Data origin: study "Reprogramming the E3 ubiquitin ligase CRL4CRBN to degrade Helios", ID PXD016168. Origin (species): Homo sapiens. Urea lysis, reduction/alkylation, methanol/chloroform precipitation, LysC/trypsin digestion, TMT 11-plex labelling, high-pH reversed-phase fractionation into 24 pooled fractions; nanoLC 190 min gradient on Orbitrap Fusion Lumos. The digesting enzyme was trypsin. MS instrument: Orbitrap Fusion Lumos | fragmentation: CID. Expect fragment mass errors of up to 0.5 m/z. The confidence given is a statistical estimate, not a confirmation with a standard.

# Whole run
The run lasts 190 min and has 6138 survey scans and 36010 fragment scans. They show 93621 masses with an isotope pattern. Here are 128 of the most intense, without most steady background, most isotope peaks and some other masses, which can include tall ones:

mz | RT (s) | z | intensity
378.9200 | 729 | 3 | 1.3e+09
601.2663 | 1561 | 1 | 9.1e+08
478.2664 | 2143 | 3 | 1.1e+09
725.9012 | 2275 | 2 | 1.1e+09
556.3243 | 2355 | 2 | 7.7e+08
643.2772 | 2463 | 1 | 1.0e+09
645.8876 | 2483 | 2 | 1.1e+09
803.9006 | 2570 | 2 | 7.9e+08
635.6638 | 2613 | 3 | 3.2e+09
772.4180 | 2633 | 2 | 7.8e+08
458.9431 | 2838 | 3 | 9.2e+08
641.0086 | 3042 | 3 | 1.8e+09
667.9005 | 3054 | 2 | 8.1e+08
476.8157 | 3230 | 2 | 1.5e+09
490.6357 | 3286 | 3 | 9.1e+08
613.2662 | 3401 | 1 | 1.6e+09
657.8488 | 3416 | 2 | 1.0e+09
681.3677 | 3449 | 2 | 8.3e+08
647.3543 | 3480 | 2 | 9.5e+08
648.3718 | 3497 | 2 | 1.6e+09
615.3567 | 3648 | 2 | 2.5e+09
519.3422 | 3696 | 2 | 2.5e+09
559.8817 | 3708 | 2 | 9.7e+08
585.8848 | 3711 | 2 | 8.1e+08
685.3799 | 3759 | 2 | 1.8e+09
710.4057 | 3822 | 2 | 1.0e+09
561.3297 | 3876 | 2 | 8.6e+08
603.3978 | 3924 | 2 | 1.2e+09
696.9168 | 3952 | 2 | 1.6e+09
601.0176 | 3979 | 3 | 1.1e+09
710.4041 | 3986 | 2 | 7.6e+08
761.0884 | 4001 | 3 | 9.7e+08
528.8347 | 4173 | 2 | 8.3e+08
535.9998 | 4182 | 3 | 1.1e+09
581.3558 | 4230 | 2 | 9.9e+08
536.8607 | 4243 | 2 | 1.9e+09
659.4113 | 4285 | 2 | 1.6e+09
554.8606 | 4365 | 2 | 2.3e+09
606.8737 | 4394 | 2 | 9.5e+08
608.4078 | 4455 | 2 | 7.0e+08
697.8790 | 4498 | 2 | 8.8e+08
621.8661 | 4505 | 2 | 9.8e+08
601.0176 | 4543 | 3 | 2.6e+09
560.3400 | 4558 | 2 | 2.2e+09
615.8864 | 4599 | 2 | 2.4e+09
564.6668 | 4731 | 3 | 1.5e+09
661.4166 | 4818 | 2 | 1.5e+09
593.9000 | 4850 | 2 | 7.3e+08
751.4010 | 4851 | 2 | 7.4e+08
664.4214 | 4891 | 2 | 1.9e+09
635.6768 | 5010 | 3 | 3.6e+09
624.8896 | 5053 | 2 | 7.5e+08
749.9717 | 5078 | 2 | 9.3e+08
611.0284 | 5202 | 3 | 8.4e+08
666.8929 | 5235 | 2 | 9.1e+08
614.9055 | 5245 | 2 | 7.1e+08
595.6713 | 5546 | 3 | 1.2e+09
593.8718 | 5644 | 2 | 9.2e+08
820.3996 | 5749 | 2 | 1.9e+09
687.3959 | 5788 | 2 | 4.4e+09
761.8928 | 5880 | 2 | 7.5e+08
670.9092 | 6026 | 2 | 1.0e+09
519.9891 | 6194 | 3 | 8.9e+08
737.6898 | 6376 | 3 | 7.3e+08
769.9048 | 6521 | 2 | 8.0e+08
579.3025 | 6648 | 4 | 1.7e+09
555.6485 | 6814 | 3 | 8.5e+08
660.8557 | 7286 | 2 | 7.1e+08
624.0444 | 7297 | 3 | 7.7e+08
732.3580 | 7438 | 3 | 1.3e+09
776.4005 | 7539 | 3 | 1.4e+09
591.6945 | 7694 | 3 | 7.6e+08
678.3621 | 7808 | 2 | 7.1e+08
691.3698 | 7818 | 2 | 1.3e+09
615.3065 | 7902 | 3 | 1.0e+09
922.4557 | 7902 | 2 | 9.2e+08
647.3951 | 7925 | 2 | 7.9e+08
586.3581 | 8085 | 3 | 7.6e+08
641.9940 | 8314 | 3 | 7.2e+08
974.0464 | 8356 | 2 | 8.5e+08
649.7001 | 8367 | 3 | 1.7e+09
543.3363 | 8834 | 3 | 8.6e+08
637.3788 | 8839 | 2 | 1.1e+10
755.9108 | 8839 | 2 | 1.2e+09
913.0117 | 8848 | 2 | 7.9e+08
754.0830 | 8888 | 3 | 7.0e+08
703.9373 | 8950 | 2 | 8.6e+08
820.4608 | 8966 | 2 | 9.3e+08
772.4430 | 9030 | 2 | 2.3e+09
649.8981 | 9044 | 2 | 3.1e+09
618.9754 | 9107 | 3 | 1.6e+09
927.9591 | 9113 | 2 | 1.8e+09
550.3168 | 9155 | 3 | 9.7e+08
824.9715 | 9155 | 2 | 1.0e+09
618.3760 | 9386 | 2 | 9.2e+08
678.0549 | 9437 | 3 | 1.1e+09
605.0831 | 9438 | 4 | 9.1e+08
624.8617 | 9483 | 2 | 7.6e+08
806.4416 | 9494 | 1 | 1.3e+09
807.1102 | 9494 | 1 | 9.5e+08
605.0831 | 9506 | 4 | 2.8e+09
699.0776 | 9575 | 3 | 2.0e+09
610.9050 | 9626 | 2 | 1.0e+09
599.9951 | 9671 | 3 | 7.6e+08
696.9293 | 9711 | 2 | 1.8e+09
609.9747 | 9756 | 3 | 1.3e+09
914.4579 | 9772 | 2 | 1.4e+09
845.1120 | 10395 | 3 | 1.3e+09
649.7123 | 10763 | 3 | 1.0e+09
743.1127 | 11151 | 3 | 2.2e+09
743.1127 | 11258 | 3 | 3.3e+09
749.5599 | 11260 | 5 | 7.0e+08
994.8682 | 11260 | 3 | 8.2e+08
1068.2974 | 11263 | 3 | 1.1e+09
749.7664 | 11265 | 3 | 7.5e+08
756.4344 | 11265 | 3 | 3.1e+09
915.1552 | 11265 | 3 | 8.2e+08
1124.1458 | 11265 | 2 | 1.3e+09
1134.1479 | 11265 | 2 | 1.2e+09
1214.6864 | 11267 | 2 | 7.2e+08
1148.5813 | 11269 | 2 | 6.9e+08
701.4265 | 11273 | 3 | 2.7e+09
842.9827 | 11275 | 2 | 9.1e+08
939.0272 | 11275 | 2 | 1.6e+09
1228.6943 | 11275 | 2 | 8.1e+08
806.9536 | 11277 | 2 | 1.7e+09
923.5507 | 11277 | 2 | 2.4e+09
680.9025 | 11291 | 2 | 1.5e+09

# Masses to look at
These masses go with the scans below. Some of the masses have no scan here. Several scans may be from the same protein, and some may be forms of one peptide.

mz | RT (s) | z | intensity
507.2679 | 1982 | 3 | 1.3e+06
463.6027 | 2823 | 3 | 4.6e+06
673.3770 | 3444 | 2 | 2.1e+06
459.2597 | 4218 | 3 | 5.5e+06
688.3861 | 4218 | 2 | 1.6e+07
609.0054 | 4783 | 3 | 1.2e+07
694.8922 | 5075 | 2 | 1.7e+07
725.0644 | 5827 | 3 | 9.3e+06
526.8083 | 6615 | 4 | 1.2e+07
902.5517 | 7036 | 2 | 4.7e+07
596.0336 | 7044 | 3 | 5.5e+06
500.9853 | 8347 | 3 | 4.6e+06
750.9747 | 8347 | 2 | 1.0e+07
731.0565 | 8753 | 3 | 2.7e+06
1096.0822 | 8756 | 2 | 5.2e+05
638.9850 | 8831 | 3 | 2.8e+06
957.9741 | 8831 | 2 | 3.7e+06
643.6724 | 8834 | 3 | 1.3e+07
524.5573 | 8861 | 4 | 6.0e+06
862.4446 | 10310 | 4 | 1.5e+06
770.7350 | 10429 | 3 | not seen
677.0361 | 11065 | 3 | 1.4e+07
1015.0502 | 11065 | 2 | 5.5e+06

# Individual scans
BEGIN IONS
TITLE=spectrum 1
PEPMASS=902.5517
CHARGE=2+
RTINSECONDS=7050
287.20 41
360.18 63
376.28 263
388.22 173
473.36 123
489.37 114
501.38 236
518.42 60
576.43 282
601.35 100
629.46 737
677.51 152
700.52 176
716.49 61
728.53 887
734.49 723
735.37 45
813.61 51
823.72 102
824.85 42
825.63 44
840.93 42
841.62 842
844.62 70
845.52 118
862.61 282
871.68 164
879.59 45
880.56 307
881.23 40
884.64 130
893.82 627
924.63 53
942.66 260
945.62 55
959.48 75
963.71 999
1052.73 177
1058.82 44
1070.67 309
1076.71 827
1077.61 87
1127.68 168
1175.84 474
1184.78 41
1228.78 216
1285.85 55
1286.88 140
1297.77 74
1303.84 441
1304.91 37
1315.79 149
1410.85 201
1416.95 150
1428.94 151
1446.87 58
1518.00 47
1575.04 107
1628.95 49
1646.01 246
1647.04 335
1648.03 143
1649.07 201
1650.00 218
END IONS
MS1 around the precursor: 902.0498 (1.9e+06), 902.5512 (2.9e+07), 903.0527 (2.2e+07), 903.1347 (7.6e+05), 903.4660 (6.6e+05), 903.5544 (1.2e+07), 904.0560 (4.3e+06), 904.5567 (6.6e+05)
Proposed sequence: [TMT6plex]-GTIQVITQGTSLK[TMT6plex] 0.99
Fragment matches:
mz,ion
287.20,b1
360.18,a2
376.28,y1
388.22,b2
473.36,a3
489.37,y2
501.38,b3
576.43,y3
629.46,b4
677.51,y4
700.52,a5
716.49,y5-H2O
728.53,b5
734.49,y5
735.37,y5 isotope
813.61,a6
823.72,b6-H2O
824.85,b6-H2O isotope
841.62,b6
844.62,y6-H2O
845.52,y6-NH3
862.61,y6
893.82,p-H2O++
924.63,b7-H2O
942.66,b7
945.62,y7-H2O
963.71,y7
1052.73,b8-H2O
1058.82,y8-H2O
1070.67,b8
1076.71,y8
1077.61,y8 isotope
1127.68,b9
1175.84,y9
1228.78,b10
1285.85,y10-H2O
1286.88,y10-NH3
1297.77,b11-H2O
1303.84,y10
1304.91,y10 isotope
1315.79,b11
1410.85,b12-H2O
1416.95,y11
1428.94,b12
1518.00,y12

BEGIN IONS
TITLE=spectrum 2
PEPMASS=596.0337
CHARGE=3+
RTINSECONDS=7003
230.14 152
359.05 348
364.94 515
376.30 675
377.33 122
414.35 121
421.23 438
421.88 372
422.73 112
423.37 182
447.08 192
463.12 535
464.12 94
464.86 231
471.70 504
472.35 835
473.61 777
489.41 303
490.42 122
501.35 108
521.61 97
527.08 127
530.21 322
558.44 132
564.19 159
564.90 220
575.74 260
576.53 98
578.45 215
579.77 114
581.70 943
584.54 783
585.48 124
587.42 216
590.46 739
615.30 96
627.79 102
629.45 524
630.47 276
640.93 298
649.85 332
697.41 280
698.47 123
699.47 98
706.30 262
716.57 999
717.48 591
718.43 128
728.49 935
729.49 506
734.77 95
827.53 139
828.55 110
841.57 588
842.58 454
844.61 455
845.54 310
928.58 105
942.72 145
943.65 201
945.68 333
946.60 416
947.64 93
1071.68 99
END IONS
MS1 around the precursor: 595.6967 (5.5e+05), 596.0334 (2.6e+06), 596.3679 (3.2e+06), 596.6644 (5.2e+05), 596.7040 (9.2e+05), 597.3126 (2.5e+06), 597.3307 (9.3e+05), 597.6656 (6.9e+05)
Proposed sequence: unidentified

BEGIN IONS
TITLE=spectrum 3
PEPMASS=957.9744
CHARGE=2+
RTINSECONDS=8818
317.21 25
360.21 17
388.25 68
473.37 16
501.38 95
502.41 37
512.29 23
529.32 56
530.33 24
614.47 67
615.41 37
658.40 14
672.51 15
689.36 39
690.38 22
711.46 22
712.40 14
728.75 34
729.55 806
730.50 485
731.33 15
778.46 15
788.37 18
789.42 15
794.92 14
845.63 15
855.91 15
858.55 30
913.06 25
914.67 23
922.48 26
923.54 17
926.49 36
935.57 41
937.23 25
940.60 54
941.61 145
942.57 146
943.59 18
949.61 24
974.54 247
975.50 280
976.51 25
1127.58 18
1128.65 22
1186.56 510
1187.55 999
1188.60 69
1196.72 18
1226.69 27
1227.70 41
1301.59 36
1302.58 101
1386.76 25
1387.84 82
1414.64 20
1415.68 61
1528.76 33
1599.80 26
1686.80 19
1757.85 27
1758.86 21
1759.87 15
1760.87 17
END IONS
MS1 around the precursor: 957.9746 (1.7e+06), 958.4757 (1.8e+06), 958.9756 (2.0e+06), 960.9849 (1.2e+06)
Proposed sequence: [TMT6plex]-SALLDPDWVC[Carbamidomethyl]PPC[Carbamidomethyl]R 0.99
Fragment matches:
mz,ion
388.25,b2
473.37,a3
501.38,b3
502.41,b3 isotope
512.29,y4-NH3
529.32,y4
530.33,y4 isotope
614.47,b4
689.36,y5
690.38,y5 isotope
711.46,b5-H2O
729.55,b5
730.50,b5 isotope
788.37,y6
941.61,b7
974.54,y7
1186.56,y9
1226.69,b9
1301.59,y10
1386.76,b10

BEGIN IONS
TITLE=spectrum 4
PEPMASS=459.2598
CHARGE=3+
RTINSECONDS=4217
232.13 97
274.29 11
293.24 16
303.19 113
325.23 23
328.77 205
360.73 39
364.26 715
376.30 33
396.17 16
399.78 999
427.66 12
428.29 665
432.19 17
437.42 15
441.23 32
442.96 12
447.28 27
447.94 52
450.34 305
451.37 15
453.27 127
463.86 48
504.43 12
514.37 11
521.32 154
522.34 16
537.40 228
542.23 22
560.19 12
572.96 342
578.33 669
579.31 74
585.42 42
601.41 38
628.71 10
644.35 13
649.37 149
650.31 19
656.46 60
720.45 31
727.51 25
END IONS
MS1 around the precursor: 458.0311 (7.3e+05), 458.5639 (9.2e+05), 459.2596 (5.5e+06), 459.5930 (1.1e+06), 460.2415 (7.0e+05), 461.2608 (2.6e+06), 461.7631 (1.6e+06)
Proposed sequence: [TMT6plex]-AAAAAAAAGAFAGR 0.99
Fragment matches:
mz,ion
232.13,y2
303.19,y3
325.23,y7++
328.77,b6++
360.73,y8++
364.26,b7++
399.78,b8++
428.29,b9++
450.34,y4
451.37,y4 isotope
453.27,p-H2O+++
463.86,b10++
521.32,y5
522.34,y5 isotope
537.40,b11++
572.96,b12++
578.33,y6
579.31,y6 isotope
585.42,b5
601.41,b13++
649.37,y7
650.31,y7 isotope
656.46,b6
720.45,y8
727.51,b7

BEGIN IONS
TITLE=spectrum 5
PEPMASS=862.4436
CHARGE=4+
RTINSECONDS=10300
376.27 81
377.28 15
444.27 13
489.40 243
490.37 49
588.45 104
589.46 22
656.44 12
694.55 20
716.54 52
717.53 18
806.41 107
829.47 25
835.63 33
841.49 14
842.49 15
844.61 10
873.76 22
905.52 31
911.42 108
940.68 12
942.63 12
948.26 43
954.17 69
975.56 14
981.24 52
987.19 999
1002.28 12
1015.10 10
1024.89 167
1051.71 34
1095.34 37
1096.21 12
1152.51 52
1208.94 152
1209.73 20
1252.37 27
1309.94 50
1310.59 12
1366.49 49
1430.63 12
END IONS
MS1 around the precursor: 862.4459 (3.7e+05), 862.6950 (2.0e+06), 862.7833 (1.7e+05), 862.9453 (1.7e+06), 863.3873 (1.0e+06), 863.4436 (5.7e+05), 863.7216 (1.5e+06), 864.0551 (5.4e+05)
Proposed sequence: [TMT6plex]-VVNIEGVDSNMC[Carbamidomethyl]C[Carbamidomethyl]GTHVSNLSDLQVIK[TMT6plex] 0.99
Fragment matches:
mz,ion
376.27,y1
377.28,y1 isotope
489.40,y2
490.37,y2 isotope
588.45,y3
589.46,y3 isotope
716.54,y4
717.53,y4 isotope
829.47,y5
841.49,b6
987.19,b25+++
1051.71,b17++
1095.34,b18++
1152.51,b19++
1208.94,b20++
1252.37,b21++
1309.94,b22++
1366.49,b23++

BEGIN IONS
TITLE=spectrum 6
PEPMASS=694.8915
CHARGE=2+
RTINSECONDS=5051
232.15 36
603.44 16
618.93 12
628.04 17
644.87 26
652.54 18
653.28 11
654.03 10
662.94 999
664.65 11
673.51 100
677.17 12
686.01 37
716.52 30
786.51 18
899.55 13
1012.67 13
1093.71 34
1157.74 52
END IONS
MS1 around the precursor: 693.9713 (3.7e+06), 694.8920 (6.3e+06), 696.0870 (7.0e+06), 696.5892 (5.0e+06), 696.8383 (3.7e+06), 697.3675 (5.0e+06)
Proposed sequence: [TMT6plex]-M[Oxidation]LLLPSAADGR 0.99
Fragment matches:
mz,ion
232.15,y2
603.44,b3
673.51,y7
686.01,p-H2O++
716.52,b4
1157.74,b9

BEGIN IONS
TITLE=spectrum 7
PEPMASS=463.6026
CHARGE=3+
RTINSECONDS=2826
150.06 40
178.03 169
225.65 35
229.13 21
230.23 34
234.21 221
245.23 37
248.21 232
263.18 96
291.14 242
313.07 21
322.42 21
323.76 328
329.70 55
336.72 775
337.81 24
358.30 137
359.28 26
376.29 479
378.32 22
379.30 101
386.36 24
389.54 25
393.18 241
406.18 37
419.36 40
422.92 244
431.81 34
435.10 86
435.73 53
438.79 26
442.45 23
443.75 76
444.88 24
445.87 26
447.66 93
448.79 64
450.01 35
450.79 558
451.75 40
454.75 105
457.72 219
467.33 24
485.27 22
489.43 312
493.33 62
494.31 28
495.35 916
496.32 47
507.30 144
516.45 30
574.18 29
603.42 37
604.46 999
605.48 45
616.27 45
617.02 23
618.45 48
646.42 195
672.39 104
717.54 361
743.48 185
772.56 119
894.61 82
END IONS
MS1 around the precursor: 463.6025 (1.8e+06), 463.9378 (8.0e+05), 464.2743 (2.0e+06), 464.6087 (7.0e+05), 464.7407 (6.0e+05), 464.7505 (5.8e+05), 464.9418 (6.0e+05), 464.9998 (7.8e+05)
Proposed sequence: [TMT6plex]-QHFEEIK[TMT6plex] 0.95
Fragment matches:
mz,ion
248.21,b2++
358.30,b1
376.29,y1
386.36,b4++
447.66,y5++
450.79,b5++
457.72,p-H2O+++
467.33,a2
489.43,y2
495.35,b2
496.32,b2 isotope
507.30,b6++ or y6-H2O++
516.45,y6++
618.45,y3
894.61,y5

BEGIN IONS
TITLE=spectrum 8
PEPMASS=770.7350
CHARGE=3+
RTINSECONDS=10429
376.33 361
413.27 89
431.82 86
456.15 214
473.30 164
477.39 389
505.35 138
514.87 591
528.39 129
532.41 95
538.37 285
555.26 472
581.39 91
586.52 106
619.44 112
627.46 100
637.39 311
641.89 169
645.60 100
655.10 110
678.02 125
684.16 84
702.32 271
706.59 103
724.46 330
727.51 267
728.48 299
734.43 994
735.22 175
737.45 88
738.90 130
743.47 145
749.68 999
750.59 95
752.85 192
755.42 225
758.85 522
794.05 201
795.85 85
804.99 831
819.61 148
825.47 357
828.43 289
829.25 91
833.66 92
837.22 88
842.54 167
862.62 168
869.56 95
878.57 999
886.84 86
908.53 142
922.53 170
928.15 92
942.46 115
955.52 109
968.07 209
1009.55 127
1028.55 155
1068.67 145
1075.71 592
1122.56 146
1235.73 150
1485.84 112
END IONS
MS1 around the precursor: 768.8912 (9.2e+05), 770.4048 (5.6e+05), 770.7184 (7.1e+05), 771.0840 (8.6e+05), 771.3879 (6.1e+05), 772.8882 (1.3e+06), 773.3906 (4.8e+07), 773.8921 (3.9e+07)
Proposed sequence: LELASLQC[Carbamidomethyl]LNETLTSC[Carbamidomethyl]TK[TMT6plex] 0.99
Fragment matches:
mz,ion
376.33,y1
413.27,y5++
477.39,y2
514.87,b9++
627.46,b6
637.39,y3
641.89,y9++
678.02,b12-H2O++
724.46,y4
727.51,a7
734.43,b13-H2O++
737.45,b7-H2O
743.47,b13++
755.42,b7
794.05,b14++
825.47,y5
828.43,b15-H2O++
842.54,y12++
908.53,b16-H2O++
942.46,y14++
968.07,b17++
1028.55,b9
1485.84,b13

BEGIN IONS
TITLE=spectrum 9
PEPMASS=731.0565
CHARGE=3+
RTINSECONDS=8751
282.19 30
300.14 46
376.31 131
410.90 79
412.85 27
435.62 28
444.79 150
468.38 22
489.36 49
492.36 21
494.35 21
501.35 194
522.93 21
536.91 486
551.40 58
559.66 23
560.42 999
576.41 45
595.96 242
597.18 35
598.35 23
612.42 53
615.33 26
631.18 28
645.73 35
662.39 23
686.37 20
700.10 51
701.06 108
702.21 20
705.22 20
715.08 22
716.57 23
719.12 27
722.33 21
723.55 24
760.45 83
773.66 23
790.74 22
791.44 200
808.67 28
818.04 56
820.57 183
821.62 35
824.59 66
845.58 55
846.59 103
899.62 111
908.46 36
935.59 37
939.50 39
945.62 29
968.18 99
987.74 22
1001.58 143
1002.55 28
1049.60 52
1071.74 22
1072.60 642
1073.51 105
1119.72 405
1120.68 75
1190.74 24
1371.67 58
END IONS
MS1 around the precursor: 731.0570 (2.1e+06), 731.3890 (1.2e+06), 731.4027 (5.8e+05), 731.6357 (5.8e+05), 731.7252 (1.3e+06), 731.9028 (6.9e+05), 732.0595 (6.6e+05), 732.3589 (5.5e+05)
Proposed sequence: [TMT6plex]-ESSEEPLAPSDPFSLK[TMT6plex] 0.99
Fragment matches:
mz,ion
376.31,y1
410.90,y5++
444.79,b6++
468.38,y6++
489.36,y2
501.35,b7++
536.91,b8++
560.42,y8++
576.41,y3
595.96,y9++
662.39,b4
686.37,b11++
701.06,y11++
723.55,y4
791.44,b5
820.57,y5
821.62,y5 isotope
899.62,b15-H2O++
935.59,y6
1001.58,b7
1002.55,b7 isotope
1072.60,b8
1073.51,b8 isotope
1119.72,y8
1120.68,y8 isotope
1190.74,y9
1371.67,b11

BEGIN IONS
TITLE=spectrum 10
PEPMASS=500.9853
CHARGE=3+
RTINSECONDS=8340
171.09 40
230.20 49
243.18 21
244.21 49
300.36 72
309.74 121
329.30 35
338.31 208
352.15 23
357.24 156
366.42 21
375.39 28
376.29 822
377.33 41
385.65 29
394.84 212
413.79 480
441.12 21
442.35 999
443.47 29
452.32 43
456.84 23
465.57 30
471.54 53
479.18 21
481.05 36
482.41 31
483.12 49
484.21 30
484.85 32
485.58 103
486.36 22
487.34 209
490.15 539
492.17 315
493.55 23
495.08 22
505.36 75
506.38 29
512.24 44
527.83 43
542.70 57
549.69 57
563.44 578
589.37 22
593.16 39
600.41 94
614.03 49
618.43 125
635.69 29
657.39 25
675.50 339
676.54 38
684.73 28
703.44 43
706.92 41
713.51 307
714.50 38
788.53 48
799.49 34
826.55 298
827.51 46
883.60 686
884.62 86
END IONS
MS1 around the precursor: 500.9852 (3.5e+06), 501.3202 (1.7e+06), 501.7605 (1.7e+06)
Proposed sequence: [TMT6plex]-EQILIGLEK[TMT6plex] 0.99
Fragment matches:
mz,ion
309.74,y3++
338.31,y4++
357.24,b4++
376.29,y1
377.33,y1 isotope
394.84,y5++
413.79,b5++
442.35,b6++
487.34,b2
490.15,b7-H2O++
505.36,y2
506.38,y2 isotope
563.44,b8++
600.41,b3
618.43,y3
675.50,y4
676.54,y4 isotope
713.51,b4
714.50,b4 isotope
788.53,y5
826.55,b5
827.51,b5 isotope
883.60,b6
884.62,b6 isotope

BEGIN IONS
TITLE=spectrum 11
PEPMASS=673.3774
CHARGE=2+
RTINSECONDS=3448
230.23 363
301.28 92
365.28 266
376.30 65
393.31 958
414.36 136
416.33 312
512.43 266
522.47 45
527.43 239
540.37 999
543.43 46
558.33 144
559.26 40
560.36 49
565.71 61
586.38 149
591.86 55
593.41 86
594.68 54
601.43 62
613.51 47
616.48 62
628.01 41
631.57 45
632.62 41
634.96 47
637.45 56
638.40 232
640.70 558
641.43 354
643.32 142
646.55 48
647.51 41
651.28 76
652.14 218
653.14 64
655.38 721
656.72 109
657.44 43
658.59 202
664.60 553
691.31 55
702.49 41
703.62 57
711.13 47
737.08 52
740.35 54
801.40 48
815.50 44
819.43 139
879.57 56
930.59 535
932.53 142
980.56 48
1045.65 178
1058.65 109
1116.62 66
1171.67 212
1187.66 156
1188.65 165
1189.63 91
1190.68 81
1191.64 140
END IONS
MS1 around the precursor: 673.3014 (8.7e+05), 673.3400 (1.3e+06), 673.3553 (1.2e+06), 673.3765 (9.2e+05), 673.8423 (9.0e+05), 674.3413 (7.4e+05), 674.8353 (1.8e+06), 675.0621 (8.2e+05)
Proposed sequence: [TMT6plex]-ALIQC[Carbamidomethyl]DQLR 0.99
Fragment matches:
mz,ion
301.28,b1
414.36,b2
416.33,y3
527.43,b3
637.45,b4-H2O
638.40,b4-NH3
655.38,b4
664.60,p-H2O++
691.31,y5
801.40,y6-H2O
815.50,b5
819.43,y6
930.59,b6
932.53,y7
1045.65,y8
1058.65,b7
1171.67,b8

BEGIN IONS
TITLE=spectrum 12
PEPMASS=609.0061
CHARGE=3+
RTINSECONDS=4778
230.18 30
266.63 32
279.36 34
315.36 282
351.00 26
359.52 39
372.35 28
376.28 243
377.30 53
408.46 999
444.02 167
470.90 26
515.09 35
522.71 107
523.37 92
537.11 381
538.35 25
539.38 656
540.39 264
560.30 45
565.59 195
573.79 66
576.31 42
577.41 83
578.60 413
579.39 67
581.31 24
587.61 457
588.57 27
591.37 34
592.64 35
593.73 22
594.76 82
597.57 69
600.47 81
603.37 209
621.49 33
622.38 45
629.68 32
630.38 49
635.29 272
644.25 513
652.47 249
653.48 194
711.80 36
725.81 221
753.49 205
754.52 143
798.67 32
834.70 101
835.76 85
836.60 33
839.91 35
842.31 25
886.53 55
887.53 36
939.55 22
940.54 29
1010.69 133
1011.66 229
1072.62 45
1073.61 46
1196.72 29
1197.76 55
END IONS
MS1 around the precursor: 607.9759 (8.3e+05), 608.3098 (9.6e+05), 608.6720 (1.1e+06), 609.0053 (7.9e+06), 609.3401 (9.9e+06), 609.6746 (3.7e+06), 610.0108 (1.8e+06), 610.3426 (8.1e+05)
Proposed sequence: [TMT6plex]-RQDADAWTLYK[TMT6plex] 0.99
Fragment matches:
mz,ion
315.36,b3++
376.28,y1
408.46,b5++
444.02,b6++
537.11,b7++
539.38,y2
540.39,y2 isotope
578.60,b8-H2O++
587.61,b8++
603.37,p-H2O+++
644.25,b9++
652.47,y3
725.81,b10++
753.49,y4
886.53,b6
887.53,b6 isotope
939.55,y5
1010.69,y6
1072.62,b7
1196.72,y8

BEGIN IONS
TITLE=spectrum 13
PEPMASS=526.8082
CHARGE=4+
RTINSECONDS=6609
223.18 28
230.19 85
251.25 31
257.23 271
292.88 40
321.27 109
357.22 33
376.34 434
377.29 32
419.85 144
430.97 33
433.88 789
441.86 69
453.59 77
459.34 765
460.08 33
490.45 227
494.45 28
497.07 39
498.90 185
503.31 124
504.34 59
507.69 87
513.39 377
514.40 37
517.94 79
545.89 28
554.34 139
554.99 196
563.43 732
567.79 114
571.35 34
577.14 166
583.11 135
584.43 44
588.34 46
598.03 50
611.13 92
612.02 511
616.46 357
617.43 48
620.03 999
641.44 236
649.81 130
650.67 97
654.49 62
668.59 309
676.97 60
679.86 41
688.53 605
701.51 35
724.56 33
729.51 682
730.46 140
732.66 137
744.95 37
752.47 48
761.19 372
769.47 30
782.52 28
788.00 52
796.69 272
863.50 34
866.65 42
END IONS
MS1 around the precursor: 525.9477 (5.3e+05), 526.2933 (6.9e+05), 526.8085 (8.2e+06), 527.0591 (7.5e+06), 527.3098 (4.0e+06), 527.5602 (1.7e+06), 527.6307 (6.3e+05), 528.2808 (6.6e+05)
Proposed sequence: [TMT6plex]-LC[Carbamidomethyl]LIHIENIQGAHK[TMT6plex] 0.99
Fragment matches:
mz,ion
257.23,y2++
321.27,y4++
376.34,y1
377.29,y1 isotope
433.88,b5++
441.86,y6++
459.34,y10+++
490.45,b6++ or y7-NH3++
498.90,y7++
503.31,b2
513.39,y2
514.40,y2 isotope
554.99,b7++
563.43,y8++
577.14,b13+++
584.43,y3
612.02,b8++
616.46,b3
617.43,b3 isotope
620.03,y9++
641.44,y4
668.59,b9++
688.53,y10++
701.51,a4
729.51,b4
730.46,b4 isotope
732.66,b10++
744.95,y11++
761.19,b11++
769.47,y5
796.69,b12++
866.65,b5

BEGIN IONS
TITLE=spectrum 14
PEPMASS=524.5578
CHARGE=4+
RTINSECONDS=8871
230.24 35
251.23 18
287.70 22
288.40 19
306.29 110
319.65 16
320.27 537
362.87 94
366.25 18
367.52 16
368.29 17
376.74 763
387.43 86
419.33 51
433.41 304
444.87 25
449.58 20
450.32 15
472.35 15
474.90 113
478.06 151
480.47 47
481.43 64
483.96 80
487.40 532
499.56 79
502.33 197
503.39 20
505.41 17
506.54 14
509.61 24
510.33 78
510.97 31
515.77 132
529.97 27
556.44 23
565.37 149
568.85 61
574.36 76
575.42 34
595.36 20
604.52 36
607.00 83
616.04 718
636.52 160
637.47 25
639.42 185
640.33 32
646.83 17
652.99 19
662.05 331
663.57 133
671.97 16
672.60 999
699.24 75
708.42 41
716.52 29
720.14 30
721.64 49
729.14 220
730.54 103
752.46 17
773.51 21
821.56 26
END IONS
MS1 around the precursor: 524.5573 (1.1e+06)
Proposed sequence: [TMT6plex]-SGQHLITAVADHLFK[TMT6plex] 0.99
Fragment matches:
mz,ion
320.27,b4++
376.74,b5++
387.43,y4++
433.41,b6++
474.90,b7-H2O++
483.96,b7++
487.40,b12+++
502.33,b3
503.39,b3 isotope
529.97,y7++
565.37,y8++
604.52,b10++
607.00,y9-H2O++
616.04,y9++
636.52,y3
637.47,y3 isotope
639.42,b4
640.33,b4 isotope
662.05,b11++
663.57,y10-H2O++
672.60,y10++
729.14,y11++
730.54,b12++
773.51,y4

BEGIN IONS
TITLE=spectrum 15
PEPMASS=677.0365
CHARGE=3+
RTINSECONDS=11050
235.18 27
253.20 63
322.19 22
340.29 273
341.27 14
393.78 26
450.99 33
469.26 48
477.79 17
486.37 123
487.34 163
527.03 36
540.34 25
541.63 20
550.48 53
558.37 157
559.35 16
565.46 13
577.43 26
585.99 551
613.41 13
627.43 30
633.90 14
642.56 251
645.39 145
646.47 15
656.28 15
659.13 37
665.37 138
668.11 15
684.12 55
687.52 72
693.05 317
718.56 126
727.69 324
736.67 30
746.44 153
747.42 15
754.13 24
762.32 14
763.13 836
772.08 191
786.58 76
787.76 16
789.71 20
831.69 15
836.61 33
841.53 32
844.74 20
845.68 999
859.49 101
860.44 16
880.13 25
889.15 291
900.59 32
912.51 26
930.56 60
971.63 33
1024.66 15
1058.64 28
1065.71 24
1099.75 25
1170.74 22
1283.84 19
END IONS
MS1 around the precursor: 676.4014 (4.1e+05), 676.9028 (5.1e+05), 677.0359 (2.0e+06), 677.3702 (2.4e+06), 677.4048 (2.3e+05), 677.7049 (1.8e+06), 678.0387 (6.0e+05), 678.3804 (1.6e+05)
Proposed sequence: [TMT6plex]-SLTGVVNAQALTSAFSPH 0.99
Fragment matches:
mz,ion
235.18,y2-H2O
253.20,y2
322.19,y3-H2O
340.29,y3
469.26,y4-H2O
486.37,b8++
487.34,y4
540.34,y5-H2O
550.48,b9++
558.37,y5
559.35,y5 isotope
585.99,b10++
627.43,y6-H2O
642.56,b11++
645.39,y6
646.47,y6 isotope
684.12,b12-H2O++
687.52,b5
693.05,b12++
727.69,b13-H2O++
736.67,b13++
746.44,y7
747.42,y7 isotope
763.13,b14-H2O++
772.08,b14++
786.58,b6
787.76,b6 isotope
836.61,b15-H2O++
841.53,y8-H2O
845.68,b15++
859.49,y8
860.44,y8 isotope
880.13,b16-H2O++
889.15,b16++
900.59,b7
912.51,y9-H2O
930.56,y9
971.63,b8
1058.64,y10
1099.75,b9
1170.74,b10
1283.84,b11

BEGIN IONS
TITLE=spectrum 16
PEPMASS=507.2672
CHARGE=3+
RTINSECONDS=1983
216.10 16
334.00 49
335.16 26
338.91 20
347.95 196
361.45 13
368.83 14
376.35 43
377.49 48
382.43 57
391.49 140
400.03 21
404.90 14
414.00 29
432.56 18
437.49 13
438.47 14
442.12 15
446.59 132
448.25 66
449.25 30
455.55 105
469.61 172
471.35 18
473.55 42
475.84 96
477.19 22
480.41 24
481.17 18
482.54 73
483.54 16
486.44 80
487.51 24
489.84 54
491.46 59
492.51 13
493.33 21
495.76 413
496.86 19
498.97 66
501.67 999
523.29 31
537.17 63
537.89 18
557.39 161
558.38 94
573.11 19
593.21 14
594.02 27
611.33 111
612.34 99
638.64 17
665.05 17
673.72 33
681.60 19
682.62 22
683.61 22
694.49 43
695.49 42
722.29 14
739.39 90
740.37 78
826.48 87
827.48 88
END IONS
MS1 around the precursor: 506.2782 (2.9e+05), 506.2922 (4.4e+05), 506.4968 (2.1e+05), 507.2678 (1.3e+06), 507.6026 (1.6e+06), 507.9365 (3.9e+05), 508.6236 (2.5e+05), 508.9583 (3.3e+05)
Proposed sequence: [TMT6plex]-VIDHSQYLC[Carbamidomethyl]R 0.99
Fragment matches:
mz,ion
347.95,b4++
391.49,b5++
448.25,y3
455.55,b6++
501.67,p-H2O+++
557.39,b3
611.33,y4
694.49,b4
739.39,y5
826.48,y6

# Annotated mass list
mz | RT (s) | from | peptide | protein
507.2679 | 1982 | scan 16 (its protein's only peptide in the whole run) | [TMT6plex]-VIDHSQYLC[Carbamidomethyl]R | BTBD9 (rests on one peptide)
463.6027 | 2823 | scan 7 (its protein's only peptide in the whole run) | [TMT6plex]-QHFEEIK[TMT6plex] | AHSA2P (rests on one peptide)
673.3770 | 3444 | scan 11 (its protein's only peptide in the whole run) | [TMT6plex]-ALIQC[Carbamidomethyl]DQLR | SDCCAG8 (rests on one peptide)
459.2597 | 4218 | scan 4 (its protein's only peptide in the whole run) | [TMT6plex]-AAAAAAAAGAFAGR | SLC15A4 (rests on one peptide)
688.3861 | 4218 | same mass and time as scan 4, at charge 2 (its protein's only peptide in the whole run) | [TMT6plex]-AAAAAAAAGAFAGR | SLC15A4 (rests on one peptide)
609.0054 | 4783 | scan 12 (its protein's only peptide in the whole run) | [TMT6plex]-RQDADAWTLYK[TMT6plex] | SMG5 (rests on one peptide)
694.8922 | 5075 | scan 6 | [TMT6plex]-M[Oxidation]LLLPSAADGR | DNAJC2
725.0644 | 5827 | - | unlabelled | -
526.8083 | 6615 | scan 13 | [TMT6plex]-LC[Carbamidomethyl]LIHIENIQGAHK[TMT6plex] | TUT4
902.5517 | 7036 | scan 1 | [TMT6plex]-GTIQVITQGTSLK[TMT6plex] | PHGDH
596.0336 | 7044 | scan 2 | unlabelled | -
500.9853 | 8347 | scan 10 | [TMT6plex]-EQILIGLEK[TMT6plex] | TUT4
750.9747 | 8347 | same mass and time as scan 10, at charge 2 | [TMT6plex]-EQILIGLEK[TMT6plex] | TUT4
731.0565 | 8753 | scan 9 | [TMT6plex]-ESSEEPLAPSDPFSLK[TMT6plex] | ANKRD27
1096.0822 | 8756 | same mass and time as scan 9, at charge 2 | [TMT6plex]-ESSEEPLAPSDPFSLK[TMT6plex] | ANKRD27
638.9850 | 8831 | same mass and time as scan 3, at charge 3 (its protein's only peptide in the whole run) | [TMT6plex]-SALLDPDWVC[Carbamidomethyl]PPC[Carbamidomethyl]R | CDCA7L (rests on one peptide)
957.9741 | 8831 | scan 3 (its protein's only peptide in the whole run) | [TMT6plex]-SALLDPDWVC[Carbamidomethyl]PPC[Carbamidomethyl]R | CDCA7L (rests on one peptide)
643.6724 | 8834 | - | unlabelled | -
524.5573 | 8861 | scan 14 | [TMT6plex]-SGQHLITAVADHLFK[TMT6plex] | AARSD1
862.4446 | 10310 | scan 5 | [TMT6plex]-VVNIEGVDSNMC[Carbamidomethyl]C[Carbamidomethyl]GTHVSNLSDLQVIK[TMT6plex] | AARSD1
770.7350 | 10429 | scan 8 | LELASLQC[Carbamidomethyl]LNETLTSC[Carbamidomethyl]TK[TMT6plex] | DNAJC2
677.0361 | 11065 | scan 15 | [TMT6plex]-SLTGVVNAQALTSAFSPH | PHGDH
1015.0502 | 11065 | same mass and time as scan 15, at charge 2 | [TMT6plex]-SLTGVVNAQALTSAFSPH | PHGDH

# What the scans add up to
- Scans 1 and 15: 2 peptides of D-3-phosphoglycerate dehydrogenase (PHGDH, O43175). These scans cover residues 311-328 and 352-364 of its 533 residues.
- Scans 5 and 14: 2 peptides of Alanyl-tRNA editing protein Aarsd1 (AARSD1, Q9BTE6). These scans cover residues 110-124 and 198-224 of its 412 residues.
- Scans 6 and 8: 2 peptides of DnaJ homolog subfamily C member 2 (DNAJC2, Q99543). These scans cover residues 1-11 and 387-404 of its 621 residues.
- Scans 10 and 13: 2 peptides of Terminal uridylyltransferase 4 (TUT4, Q5TAX3). These scans cover residues 308-321 and 973-981 of its 1644 residues.